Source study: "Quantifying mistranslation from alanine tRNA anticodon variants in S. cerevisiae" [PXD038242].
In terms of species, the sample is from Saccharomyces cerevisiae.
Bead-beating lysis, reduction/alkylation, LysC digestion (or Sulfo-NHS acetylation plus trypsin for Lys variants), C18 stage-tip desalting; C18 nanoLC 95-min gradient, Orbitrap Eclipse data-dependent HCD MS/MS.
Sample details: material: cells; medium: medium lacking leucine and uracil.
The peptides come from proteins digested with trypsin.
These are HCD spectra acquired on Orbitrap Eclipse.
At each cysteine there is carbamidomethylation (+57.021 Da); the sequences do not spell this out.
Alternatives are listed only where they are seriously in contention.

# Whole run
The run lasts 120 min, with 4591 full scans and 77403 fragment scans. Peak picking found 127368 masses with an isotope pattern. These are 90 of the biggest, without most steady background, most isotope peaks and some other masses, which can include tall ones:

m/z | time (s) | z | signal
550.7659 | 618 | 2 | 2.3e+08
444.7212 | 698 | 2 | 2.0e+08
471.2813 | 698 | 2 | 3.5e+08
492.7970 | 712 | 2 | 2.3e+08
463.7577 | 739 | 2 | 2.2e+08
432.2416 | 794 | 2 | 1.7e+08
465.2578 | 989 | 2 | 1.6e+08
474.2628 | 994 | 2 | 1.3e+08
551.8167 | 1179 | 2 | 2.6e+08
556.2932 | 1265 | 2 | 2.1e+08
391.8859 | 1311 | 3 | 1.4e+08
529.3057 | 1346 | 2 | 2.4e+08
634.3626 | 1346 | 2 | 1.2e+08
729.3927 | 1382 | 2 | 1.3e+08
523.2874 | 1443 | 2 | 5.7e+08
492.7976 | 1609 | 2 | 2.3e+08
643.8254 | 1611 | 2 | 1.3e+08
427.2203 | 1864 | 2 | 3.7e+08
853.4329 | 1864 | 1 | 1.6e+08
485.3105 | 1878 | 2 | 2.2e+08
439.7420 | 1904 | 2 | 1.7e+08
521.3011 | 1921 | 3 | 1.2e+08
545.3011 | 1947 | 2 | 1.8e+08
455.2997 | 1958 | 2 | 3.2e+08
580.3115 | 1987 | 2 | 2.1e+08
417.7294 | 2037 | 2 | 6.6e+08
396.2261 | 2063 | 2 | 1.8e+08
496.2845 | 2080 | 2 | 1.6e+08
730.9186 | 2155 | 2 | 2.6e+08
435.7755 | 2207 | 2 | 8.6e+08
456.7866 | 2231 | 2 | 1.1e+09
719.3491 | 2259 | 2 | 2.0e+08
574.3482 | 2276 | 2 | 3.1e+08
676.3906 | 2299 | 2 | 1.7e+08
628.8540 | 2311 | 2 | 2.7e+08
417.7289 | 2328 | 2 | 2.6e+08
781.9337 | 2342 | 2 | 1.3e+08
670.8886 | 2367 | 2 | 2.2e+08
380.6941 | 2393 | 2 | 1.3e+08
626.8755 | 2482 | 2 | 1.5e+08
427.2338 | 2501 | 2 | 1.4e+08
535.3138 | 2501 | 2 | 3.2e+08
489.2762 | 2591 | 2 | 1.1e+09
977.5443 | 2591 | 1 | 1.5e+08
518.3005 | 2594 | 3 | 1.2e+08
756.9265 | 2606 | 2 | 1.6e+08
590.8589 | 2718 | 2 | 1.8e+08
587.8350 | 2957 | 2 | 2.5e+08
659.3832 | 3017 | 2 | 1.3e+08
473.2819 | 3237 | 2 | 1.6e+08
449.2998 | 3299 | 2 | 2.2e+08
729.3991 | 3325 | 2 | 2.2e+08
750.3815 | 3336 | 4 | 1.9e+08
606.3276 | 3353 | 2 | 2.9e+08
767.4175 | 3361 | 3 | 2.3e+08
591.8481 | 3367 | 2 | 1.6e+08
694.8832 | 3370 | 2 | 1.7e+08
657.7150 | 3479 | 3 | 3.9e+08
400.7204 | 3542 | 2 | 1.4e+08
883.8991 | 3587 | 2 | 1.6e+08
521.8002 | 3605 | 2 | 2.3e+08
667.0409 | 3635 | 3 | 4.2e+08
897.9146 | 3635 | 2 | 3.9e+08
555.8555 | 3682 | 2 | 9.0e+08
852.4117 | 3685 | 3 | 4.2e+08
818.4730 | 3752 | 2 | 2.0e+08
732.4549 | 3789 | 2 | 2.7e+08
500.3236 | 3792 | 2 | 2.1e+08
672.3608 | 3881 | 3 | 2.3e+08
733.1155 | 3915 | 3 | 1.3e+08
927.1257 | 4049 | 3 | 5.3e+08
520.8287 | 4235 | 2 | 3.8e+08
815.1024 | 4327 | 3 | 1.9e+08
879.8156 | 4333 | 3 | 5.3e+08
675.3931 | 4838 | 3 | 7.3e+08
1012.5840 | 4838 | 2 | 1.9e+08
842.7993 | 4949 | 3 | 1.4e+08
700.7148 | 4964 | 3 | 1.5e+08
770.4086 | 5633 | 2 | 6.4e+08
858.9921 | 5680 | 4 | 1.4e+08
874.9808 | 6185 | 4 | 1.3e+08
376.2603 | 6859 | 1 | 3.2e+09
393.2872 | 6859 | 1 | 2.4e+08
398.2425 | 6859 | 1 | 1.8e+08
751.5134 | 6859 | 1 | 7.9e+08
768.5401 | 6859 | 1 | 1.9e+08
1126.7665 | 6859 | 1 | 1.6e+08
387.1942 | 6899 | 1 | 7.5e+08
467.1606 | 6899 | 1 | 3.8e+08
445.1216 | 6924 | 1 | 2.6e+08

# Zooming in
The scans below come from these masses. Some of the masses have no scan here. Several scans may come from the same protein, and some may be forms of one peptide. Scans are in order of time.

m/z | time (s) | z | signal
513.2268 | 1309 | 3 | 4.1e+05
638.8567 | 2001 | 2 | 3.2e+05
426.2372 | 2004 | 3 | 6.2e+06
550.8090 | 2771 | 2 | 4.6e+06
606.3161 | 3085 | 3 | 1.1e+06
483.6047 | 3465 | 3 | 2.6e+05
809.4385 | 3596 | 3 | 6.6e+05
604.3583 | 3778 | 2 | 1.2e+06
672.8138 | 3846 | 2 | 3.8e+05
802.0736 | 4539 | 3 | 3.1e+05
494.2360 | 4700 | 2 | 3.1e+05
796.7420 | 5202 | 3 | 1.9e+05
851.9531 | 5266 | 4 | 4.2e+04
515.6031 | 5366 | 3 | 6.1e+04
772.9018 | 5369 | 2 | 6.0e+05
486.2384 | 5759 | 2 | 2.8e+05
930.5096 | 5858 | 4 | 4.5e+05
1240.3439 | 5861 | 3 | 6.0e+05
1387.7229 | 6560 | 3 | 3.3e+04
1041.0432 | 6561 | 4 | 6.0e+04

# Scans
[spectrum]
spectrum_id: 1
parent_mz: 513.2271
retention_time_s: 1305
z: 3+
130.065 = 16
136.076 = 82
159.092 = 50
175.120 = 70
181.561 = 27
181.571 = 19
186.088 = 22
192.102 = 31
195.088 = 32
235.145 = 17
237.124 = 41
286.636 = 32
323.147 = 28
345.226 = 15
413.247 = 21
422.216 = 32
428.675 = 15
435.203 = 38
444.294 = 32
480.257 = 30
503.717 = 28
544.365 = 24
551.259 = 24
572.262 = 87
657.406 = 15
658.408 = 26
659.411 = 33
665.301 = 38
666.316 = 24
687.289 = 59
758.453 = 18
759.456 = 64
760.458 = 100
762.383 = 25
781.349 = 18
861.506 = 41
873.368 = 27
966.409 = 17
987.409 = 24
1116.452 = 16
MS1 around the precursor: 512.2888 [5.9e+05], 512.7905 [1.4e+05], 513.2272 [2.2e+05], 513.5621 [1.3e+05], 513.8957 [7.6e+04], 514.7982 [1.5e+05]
Hits:
1. HGQVENWDHMER (99%)
Protein: Actin-related protein 3 (ARP3, P47117)
Matched peaks: {"y1": 175.120, "y3": 435.203, "y4": 572.262, "y4++": 286.636, "y5": 687.289, "y6": 873.368, "y7": 987.409, "y8": 1116.452, "b2": 195.088, "b3": 323.147, "b4": 422.216, "b5": 551.259, "b6": 665.301, "b8": 966.409, "y6-NH3++": 428.675, "internal GQ": 186.088, "imm W": 159.092}

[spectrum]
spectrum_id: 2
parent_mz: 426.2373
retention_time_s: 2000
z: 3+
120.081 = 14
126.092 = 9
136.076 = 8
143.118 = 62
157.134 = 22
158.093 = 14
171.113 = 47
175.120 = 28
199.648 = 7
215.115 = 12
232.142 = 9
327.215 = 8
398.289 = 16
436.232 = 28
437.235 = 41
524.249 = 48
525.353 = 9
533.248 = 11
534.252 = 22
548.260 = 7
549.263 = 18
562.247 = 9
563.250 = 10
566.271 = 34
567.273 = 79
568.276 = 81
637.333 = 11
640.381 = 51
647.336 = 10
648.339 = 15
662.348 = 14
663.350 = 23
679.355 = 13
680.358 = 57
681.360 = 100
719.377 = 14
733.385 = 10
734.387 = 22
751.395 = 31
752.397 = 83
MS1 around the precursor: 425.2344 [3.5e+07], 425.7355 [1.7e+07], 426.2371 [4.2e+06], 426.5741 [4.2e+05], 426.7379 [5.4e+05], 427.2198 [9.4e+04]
Hits:
1. RK[+42.0106]VVDIGYER (90%)
Protein: Actin-related protein 3 (ARP3, P47117)
Matched peaks: {"y1": 175.120, "y4": 524.249, "y5": 637.333, "b2": 327.215, "b4": 525.353, "b5": 640.381, "y1-NH3": 158.093, "a3": 398.289, "imm K(ac)-NH3": 126.092, "imm Y": 136.076, "imm K(ac)": 143.118}

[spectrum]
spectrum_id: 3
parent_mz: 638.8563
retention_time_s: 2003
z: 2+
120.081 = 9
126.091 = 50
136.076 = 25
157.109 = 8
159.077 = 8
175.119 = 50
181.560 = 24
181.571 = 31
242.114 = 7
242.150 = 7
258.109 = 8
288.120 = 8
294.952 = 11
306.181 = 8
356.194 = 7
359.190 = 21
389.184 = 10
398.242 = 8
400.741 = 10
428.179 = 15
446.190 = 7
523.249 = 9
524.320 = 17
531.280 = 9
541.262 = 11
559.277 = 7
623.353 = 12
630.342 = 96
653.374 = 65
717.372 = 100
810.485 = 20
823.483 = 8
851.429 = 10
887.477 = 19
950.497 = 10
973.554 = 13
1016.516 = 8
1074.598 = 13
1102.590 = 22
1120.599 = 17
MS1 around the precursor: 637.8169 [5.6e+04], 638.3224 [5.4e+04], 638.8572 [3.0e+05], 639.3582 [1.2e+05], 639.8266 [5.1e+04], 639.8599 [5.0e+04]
Hits:
1. RK[+42.0106]VVDIGYER (99%)
Protein: Actin-related protein 3 (ARP3, P47117)
Matched peaks: {"y1": 175.119, "y7": 851.429, "y8": 950.497, "y9": 1120.599, "b7": 810.485, "b8": 973.554, "b9": 1102.590, "y1-H2O": 157.109, "b5-NH3": 623.353, "a9": 1074.598, "prec-NH3++": 630.342, "imm K(ac)-NH3": 126.091, "imm Y": 136.076}

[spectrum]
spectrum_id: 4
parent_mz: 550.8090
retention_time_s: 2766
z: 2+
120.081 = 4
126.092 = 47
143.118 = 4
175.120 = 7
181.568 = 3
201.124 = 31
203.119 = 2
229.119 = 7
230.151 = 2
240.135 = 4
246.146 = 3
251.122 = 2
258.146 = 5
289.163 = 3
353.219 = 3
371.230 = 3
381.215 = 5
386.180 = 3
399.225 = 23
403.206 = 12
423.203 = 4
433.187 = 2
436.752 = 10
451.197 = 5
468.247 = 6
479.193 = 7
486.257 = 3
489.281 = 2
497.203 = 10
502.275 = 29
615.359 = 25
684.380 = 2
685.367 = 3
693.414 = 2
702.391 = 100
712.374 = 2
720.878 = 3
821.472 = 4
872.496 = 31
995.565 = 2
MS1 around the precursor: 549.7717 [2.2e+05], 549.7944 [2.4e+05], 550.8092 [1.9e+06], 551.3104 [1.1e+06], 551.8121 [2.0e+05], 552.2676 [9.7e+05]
Hits:
1. DLK[+42.0106]SIVNNR (99%)
Protein: Actin-related protein 3 (ARP3, P47117)
Matched peaks: {"y1": 175.120, "y2": 289.163, "y3": 403.206, "y4": 502.275, "y5": 615.359, "y6": 702.391, "y7": 872.496, "y7++": 436.752, "b2": 229.119, "b3": 399.225, "b4": 486.257, "y3-NH3": 386.180, "y6-H2O": 684.380, "y6-NH3": 685.367, "b3-H2O": 381.215, "b4-H2O": 468.247, "a2": 201.124, "a3": 371.230, "internal K[+42.0106]S-CO": 230.151, "internal K[+42.0106]S-H2O": 240.135, "internal K[+42.0106]S": 258.146, "imm K(ac)-NH3": 126.092, "imm K(ac)": 143.118}

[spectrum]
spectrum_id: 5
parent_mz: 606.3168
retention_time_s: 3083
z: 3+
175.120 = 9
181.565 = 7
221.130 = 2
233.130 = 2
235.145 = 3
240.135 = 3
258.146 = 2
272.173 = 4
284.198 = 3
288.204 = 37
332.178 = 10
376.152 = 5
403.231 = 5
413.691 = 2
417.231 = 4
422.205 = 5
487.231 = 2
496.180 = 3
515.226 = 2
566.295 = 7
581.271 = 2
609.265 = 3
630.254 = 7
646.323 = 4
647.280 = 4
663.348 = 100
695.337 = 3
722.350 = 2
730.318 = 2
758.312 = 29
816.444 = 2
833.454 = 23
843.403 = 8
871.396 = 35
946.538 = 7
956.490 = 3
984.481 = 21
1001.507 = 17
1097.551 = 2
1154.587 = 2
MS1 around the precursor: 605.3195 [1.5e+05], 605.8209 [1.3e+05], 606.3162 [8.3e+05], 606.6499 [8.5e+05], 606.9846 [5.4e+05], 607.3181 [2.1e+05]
Hits:
1. YVDHDQIIK[+42.0106]PYDLR (99%)
Protein: Intermembrane lipid transfer protein VPS13 (VPS13, Q07878)
Matched peaks: {"y1": 175.120, "y2": 288.204, "y3": 403.231, "y4": 566.295, "y5": 663.348, "y5++": 332.178, "y6": 833.454, "y6++": 417.231, "y7": 946.538, "b4": 515.226, "b5": 630.254, "b6": 758.312, "b7": 871.396, "b8": 984.481, "b9": 1154.587, "y5-NH3": 646.323, "a2": 235.145, "a4": 487.231, "a6": 730.318, "a7": 843.403, "a8": 956.490, "internal IK[+42.0106]": 284.198, "internal PYD": 376.152, "internal DHDQ": 496.180}

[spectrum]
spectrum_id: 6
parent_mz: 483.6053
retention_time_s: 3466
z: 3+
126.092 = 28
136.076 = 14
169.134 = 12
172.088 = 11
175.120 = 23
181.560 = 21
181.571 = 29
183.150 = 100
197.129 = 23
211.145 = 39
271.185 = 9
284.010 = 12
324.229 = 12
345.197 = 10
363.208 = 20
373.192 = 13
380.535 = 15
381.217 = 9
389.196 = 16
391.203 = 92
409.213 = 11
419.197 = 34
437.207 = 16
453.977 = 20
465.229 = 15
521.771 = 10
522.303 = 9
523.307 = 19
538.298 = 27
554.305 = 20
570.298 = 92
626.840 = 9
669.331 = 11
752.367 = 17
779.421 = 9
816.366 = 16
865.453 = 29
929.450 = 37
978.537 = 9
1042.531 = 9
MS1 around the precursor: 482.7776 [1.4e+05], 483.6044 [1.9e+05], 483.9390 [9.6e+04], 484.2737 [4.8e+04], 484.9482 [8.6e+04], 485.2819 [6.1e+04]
Hits:
1. VPLPILM[+15.9949]DHIER (99%)
Protein: Intermembrane lipid transfer protein VPS13 (VPS13, Q07878)
Matched peaks: {"y1": 175.120, "y4": 554.305, "y5": 669.331, "y6": 816.366, "y7": 929.450, "y7++": 465.229, "y8": 1042.531, "y8++": 521.771, "y9++": 570.298, "y9+++": 380.535, "y10++": 626.840, "b2": 197.129, "y6-CH4SO": 752.367, "y7-CH4SO": 865.453, "y8-CH4SO": 978.537, "y9-CH4SO++": 538.298, "a2": 169.134, "internal LPI": 324.229}

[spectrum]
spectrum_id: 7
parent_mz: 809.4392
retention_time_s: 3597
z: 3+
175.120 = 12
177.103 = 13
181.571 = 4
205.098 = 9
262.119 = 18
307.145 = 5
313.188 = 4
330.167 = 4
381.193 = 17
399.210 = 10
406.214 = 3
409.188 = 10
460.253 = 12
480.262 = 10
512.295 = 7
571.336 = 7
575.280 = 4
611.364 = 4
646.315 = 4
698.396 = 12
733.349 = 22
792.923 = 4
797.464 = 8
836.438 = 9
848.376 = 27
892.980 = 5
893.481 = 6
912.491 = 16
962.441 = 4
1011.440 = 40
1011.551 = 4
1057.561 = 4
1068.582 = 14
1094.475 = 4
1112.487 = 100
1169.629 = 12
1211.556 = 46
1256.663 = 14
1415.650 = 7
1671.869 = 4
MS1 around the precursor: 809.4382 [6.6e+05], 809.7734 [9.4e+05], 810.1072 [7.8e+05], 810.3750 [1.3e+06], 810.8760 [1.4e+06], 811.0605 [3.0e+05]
Hits:
1. IAQSELLSGTK[+42.0106]STGVDVSVISHR (99%)
Protein: Actin-related protein 3 (ARP3, P47117)
Matched peaks: {"y1": 175.120, "y3": 399.210, "y4": 512.295, "y5": 611.364, "y6": 698.396, "y7": 797.464, "y8": 912.491, "y9": 1011.551, "y10": 1068.582, "y11": 1169.629, "y12": 1256.663, "y15++": 792.923, "y16": 1671.869, "y16++": 836.438, "y17++": 892.980, "y20++": 1057.561, "b3": 313.188, "internal SEL": 330.167, "y17++ 13C": 893.481}

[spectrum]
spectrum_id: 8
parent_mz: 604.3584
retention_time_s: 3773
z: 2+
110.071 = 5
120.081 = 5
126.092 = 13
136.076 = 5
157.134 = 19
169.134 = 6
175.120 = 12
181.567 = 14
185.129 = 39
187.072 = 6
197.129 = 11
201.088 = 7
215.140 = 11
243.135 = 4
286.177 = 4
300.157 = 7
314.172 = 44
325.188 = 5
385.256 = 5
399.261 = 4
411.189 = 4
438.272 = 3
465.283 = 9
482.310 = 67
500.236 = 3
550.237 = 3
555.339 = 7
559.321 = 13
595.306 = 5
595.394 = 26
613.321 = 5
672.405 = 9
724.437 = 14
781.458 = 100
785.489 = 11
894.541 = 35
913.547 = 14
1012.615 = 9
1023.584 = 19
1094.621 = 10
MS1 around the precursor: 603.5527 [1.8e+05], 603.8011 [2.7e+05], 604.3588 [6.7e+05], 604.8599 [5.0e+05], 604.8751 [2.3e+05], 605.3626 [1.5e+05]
Hits:
1. LAEIGELPPLR (99%)
Protein: Intermembrane lipid transfer protein VPS13 (VPS13, Q07878)
Matched peaks: {"y1": 175.120, "y3": 385.256, "y4": 482.310, "y5": 595.394, "y6": 724.437, "y7": 781.458, "y8": 894.541, "y9": 1023.584, "y10": 1094.621, "b2": 185.129, "b3": 314.172, "b6": 613.321, "y4-NH3": 465.283, "b6-H2O": 595.306, "a2": 157.134, "a3": 286.177, "internal GE": 187.072, "internal AE": 201.088, "internal EI-CO": 215.140, "internal EI": 243.135, "internal EIG": 300.157}
Another precursor seems to contribute: VPVQILPSLSR (2+), giving b2 197.129, y5 559.321, y6 672.405, y7 785.489, y8 913.547, y9 1012.615

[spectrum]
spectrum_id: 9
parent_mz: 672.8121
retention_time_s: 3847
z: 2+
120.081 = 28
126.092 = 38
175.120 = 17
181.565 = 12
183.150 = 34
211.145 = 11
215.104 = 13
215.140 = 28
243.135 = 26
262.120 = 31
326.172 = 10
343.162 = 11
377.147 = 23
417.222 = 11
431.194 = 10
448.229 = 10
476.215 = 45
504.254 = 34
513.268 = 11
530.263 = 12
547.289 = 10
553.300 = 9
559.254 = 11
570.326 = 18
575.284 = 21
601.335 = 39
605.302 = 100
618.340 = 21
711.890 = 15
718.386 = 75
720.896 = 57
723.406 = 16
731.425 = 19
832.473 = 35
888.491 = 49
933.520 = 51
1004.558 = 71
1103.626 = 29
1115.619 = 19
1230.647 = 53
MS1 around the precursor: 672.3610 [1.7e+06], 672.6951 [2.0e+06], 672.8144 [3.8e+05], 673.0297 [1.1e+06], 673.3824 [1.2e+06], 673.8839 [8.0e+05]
Hits:
1. EYNK[+42.0106]YCEAIL (45%)
Protein: Intermembrane lipid transfer protein VPS13 (VPS13, Q07878), if the peptide is right
Matched peaks: {"y5": 605.302, "b4-H2O": 559.254, "imm K(ac)-NH3": 126.092}

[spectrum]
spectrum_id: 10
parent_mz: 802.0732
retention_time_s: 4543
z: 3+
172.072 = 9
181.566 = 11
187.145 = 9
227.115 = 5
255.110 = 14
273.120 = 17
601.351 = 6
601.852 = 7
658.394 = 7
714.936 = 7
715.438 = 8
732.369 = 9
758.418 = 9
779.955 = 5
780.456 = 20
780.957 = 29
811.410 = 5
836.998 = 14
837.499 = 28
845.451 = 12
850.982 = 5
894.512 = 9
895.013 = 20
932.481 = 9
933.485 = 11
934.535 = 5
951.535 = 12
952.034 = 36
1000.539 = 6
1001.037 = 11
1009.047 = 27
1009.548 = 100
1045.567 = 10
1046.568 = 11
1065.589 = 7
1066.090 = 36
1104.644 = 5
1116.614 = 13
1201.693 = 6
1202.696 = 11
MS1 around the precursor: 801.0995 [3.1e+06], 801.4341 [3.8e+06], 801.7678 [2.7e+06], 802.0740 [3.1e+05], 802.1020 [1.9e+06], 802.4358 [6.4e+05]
Hits:
1. K[+42.0106]GLYNNIVLSGGSTM[+15.9949]FK[+42.0106]DFGR (40%)
Protein: Actin-related protein 3 (ARP3, P47117), if the peptide is right
Matched peaks: {"y6": 811.410, "b6": 732.369, "b7": 845.451}

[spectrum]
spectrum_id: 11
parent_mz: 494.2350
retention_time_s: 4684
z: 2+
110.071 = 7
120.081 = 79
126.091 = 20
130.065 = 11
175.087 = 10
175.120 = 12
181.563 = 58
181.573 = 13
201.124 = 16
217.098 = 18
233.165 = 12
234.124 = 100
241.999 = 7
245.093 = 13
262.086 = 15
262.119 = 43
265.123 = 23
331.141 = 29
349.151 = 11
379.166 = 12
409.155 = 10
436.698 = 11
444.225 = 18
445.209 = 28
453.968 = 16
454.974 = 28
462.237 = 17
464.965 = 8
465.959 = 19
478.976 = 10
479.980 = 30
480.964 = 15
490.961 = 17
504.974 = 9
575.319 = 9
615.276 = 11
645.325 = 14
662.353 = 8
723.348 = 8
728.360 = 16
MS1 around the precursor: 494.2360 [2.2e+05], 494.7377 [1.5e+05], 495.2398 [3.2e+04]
Hits:
1. NFSLFNM[+15.9949]V (99%)
Protein: Actin-related protein 3 (ARP3, P47117)
Matched peaks: {"y2": 265.123, "y3": 379.166, "b2": 262.119, "b3": 349.151, "b4": 462.237, "b6": 723.348, "y2-CH4SO": 201.124, "y5-CH4SO": 575.319, "y6-CH4SO": 662.353, "b2-NH3": 245.093, "b3-H2O": 331.141, "b4-H2O": 444.225, "b4-NH3": 445.209, "a2": 234.124, "internal NM[+15.9949]": 262.086, "internal FNM[+15.9949]": 409.155, "imm F": 120.081}

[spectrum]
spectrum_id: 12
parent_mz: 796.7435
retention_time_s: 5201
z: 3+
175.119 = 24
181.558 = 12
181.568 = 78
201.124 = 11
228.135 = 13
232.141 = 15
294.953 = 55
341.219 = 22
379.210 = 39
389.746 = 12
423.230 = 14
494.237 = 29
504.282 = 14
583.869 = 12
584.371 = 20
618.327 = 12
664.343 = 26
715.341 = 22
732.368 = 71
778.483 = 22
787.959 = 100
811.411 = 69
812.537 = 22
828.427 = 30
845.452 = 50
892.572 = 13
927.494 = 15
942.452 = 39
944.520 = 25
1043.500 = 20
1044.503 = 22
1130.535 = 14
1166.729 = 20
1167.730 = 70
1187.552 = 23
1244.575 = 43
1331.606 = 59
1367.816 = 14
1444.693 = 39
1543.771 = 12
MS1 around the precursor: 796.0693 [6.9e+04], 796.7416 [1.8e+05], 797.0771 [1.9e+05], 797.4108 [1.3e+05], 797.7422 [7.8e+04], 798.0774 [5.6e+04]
Hits:
1. K[+42.0106]GLYNNIVLSGGSTMFK[+42.0106]DFGR (85%)
Protein: Actin-related protein 3 (ARP3, P47117)
Matched peaks: {"y1": 175.119, "y2": 232.141, "y3": 379.210, "y4": 494.237, "y5": 664.343, "y6": 811.411, "y7": 942.452, "y8": 1043.500, "y9": 1130.535, "y10": 1187.552, "y11": 1244.575, "y12": 1331.606, "y13": 1444.693, "y14": 1543.771, "b2": 228.135, "b3": 341.219, "b4": 504.282, "b5": 618.327, "b6": 732.368, "b7": 845.452, "b7++": 423.230, "b8": 944.520, "b6-NH3": 715.341, "b7-NH3": 828.427, "b8-NH3": 927.494, "internal LS": 201.124, "y8 13C": 1044.503}

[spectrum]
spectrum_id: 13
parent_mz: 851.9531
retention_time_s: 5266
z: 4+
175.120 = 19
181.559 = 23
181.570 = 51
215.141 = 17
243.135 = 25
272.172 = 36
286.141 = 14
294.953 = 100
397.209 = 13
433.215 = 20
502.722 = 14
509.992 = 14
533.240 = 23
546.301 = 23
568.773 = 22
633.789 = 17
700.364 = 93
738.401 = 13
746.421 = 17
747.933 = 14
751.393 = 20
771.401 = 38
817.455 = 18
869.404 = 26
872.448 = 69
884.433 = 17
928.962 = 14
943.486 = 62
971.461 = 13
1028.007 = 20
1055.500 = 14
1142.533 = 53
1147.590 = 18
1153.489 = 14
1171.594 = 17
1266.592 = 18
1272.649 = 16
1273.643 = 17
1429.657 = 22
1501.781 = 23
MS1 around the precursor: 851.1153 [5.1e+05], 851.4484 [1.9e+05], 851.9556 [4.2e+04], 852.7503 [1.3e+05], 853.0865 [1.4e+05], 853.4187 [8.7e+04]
Hits: unknown

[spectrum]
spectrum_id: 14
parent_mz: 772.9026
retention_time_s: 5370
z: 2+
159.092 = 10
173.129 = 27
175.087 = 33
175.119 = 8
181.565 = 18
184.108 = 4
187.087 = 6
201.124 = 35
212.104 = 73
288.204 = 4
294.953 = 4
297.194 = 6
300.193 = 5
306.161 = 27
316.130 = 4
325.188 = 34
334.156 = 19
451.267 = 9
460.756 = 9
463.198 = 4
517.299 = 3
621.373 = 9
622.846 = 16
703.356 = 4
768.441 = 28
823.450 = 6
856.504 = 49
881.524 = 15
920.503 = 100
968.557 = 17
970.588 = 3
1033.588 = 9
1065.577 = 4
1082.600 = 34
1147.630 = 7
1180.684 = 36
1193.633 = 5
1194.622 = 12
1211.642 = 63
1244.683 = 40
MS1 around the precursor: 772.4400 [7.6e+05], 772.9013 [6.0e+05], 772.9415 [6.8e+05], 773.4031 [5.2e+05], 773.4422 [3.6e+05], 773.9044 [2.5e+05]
Hits:
1. FWENSIFK[+42.0106]YLR (99%)
Protein: Actin-related protein 3 (ARP3, P47117)
Matched peaks: {"y1": 175.119, "y2": 288.204, "y3": 451.267, "y4": 621.373, "y5": 768.441, "y6": 881.524, "y7": 968.557, "y8": 1082.600, "y9": 1211.642, "b2": 334.156, "b3": 463.198, "y8-NH3": 1065.577, "y9-H2O": 1193.633, "y9-NH3": 1194.622, "a2": 306.161, "imm W": 159.092}

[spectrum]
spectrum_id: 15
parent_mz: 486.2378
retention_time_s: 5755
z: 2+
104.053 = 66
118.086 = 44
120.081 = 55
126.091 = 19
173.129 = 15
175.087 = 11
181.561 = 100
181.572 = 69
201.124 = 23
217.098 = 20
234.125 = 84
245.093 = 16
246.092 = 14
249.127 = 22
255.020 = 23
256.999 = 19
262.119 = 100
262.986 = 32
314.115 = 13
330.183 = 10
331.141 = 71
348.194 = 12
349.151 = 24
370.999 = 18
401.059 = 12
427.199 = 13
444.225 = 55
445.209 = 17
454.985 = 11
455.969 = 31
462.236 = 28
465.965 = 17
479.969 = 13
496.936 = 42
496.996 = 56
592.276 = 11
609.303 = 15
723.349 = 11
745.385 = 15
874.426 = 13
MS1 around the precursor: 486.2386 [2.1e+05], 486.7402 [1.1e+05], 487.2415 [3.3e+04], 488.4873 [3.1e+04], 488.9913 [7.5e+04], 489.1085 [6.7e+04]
Against scan 11, the neutral mass is about 15.99 Da lighter. The peaks in common include scan 11's b2, b3, b4 and b6. Shifted by that mass: that scan's y2 to 249.127.
Hits:
1. NFSLFNMV (99%)
Protein: Actin-related protein 3 (ARP3, P47117)
Matched peaks: {"y1": 118.086, "y2": 249.127, "b2": 262.119, "b3": 349.151, "b4": 462.236, "b5": 609.303, "b6": 723.349, "b2-NH3": 245.093, "b3-H2O": 331.141, "b4-H2O": 444.225, "b4-NH3": 445.209, "b5-NH3": 592.276, "a2": 234.125, "internal SL-CO": 173.129, "internal SL": 201.124, "internal NM": 246.092, "internal FSL-H2O": 330.183, "internal FSL": 348.194, "imm M": 104.053, "imm F": 120.081}

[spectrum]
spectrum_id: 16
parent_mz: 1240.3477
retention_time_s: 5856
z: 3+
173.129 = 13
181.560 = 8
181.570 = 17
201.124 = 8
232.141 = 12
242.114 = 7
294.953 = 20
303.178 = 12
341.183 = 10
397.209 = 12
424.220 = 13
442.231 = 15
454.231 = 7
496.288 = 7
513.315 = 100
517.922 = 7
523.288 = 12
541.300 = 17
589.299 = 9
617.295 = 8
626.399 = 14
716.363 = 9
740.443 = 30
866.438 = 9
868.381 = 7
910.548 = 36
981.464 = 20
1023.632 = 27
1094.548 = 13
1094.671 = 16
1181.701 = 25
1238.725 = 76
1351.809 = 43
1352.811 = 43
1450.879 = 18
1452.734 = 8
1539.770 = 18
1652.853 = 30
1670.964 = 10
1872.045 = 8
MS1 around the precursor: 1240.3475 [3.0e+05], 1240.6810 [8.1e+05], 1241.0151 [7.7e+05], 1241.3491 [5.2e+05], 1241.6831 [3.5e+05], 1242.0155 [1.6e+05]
Hits:
1. SLTGTVIDSGDGVTHVIPVAEGYVIGSAIK[+42.0106]NIPIAGR (90%)
Protein: Actin-related protein 3 (ARP3, P47117)
Matched peaks: {"y2": 232.141, "y3": 303.178, "y5": 513.315, "y6": 626.399, "y7": 740.443, "y8": 910.548, "y9": 1023.632, "y10": 1094.671, "y11": 1181.701, "y12": 1238.725, "y13": 1351.809, "y14": 1450.879, "y16": 1670.964, "b2": 201.124, "b16": 1539.770, "b17": 1652.853, "y5-NH3": 496.288, "b4-H2O": 341.183, "b5-H2O": 442.231, "b6-H2O": 541.300, "a2": 173.129, "internal PVAE": 397.209, "internal PVAEG": 454.231, "internal PVAEGY": 617.295, "y13 13C": 1352.811}

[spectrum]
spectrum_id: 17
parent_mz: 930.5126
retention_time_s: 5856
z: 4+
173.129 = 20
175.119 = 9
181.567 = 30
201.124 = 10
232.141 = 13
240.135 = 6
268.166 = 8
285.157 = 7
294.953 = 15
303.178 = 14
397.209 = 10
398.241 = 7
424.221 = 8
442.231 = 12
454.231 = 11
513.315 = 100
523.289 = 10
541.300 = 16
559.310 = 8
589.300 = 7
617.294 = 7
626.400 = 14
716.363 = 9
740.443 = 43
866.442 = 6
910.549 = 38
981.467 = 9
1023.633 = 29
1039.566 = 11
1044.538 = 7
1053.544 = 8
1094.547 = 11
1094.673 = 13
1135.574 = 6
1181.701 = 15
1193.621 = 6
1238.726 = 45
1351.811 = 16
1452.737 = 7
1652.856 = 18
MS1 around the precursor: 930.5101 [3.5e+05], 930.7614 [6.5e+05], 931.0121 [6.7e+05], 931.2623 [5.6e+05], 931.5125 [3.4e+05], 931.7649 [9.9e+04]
Same neutral mass as scan 16, in a different charge state and at about the same time. Recurring here: scan 16's y6, y7, y8, y9, y10, y11, y12 and y13.
Hits:
1. SLTGTVIDSGDGVTHVIPVAEGYVIGSAIK[+42.0106]NIPIAGR (90%)
Protein: Actin-related protein 3 (ARP3, P47117)
Matched peaks: {"y1": 175.119, "y2": 232.141, "y3": 303.178, "y5": 513.315, "y6": 626.400, "y7": 740.443, "y8": 910.549, "y9": 1023.633, "y10": 1094.673, "y11": 1181.701, "y12": 1238.726, "y13": 1351.811, "b2": 201.124, "b6": 559.310, "b17": 1652.856, "b22++": 1053.544, "b5-H2O": 442.231, "b6-H2O": 541.300, "b22-H2O++": 1044.538, "a2": 173.129, "internal PVA": 268.166, "internal K[+42.0106]N": 285.157, "internal PVAE": 397.209, "internal IK[+42.0106]N": 398.241, "internal PVAEG": 454.231, "internal PVAEGY": 617.294}

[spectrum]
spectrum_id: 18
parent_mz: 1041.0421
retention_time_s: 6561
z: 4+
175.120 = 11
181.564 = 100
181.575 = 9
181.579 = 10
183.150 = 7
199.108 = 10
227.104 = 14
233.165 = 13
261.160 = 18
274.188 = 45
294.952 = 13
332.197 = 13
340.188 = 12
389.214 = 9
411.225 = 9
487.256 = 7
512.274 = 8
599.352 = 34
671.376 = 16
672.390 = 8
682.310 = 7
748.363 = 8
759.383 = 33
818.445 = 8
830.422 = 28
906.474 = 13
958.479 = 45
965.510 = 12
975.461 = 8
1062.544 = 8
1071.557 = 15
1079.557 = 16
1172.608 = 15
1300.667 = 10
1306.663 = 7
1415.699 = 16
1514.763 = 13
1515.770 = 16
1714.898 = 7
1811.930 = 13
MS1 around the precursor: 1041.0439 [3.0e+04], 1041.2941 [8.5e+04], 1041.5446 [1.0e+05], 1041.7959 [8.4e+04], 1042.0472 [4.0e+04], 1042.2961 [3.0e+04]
Hits:
1. FLAPEIFFNPEIASSDFLTPLPTVVDQTIQACPIDVR (99%)
Protein: Actin-related protein 3 (ARP3, P47117)
Matched peaks: {"y1": 175.120, "y2": 274.188, "y3": 389.214, "y5": 599.352, "y6": 759.383, "y7": 830.422, "y8": 958.479, "y9": 1071.557, "y10": 1172.608, "y11": 1300.667, "y12": 1415.699, "y13": 1514.763, "y16": 1811.930, "y16++": 906.474, "b2": 261.160, "b3": 332.197, "b6": 671.376, "b7": 818.445, "b8": 965.510, "b9": 1079.557, "a2": 233.165, "internal TP": 199.108, "internal PE": 227.104, "internal PEI": 340.188, "internal LAPE": 411.225, "internal PEIF": 487.256, "internal PTVVD": 512.274, "internal PEIFFN": 748.363, "y13 13C": 1515.770}

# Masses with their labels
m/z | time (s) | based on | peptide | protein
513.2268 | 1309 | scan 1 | HGQVENWDHMER | ARP3
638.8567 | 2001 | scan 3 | RK[+42.0106]VVDIGYER | ARP3
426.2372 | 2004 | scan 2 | RK[+42.0106]VVDIGYER | ARP3
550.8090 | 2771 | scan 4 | DLK[+42.0106]SIVNNR | ARP3
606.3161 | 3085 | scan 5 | YVDHDQIIK[+42.0106]PYDLR | VPS13
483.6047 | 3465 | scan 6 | VPLPILM[+15.9949]DHIER | VPS13
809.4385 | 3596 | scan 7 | IAQSELLSGTK[+42.0106]STGVDVSVISHR | ARP3
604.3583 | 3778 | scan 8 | LAEIGELPPLR | VPS13
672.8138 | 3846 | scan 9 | EYNK[+42.0106]YCEAIL (only a guess) | VPS13, if the peptide is right
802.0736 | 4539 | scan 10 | K[+42.0106]GLYNNIVLSGGSTM[+15.9949]FK[+42.0106]DFGR (only a guess) | ARP3, if the peptide is right
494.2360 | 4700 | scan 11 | NFSLFNM[+15.9949]V | ARP3
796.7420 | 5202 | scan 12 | K[+42.0106]GLYNNIVLSGGSTMFK[+42.0106]DFGR | ARP3
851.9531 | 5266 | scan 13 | no label | -
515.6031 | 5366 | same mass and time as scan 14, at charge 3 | FWENSIFK[+42.0106]YLR | ARP3
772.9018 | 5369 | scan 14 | FWENSIFK[+42.0106]YLR | ARP3
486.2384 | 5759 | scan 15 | NFSLFNMV | ARP3
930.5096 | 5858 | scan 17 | SLTGTVIDSGDGVTHVIPVAEGYVIGSAIK[+42.0106]NIPIAGR | ARP3
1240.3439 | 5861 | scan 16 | SLTGTVIDSGDGVTHVIPVAEGYVIGSAIK[+42.0106]NIPIAGR | ARP3
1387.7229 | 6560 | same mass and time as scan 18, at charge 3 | FLAPEIFFNPEIASSDFLTPLPTVVDQTIQACPIDVR | ARP3
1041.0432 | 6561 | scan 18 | FLAPEIFFNPEIASSDFLTPLPTVVDQTIQACPIDVR | ARP3

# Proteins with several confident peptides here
- Scans 1, 2, 3, 4, 7, 11, 12, 14, 15, 16, 17 and 18: 9 peptides of Actin-related protein 3 (ARP3, P47117). These scans cover residues 118-140, 200-236, 300-367, 372-403 and 442-449 of its 449 residues. Scan 10 may belong here too.
- Scans 5, 6 and 8: 3 peptides of Intermembrane lipid transfer protein VPS13 (VPS13, Q07878). These scans cover residues 2501-2511, 2810-2821 and 3019-3032 of its 3144 residues. Scan 9 may belong here too.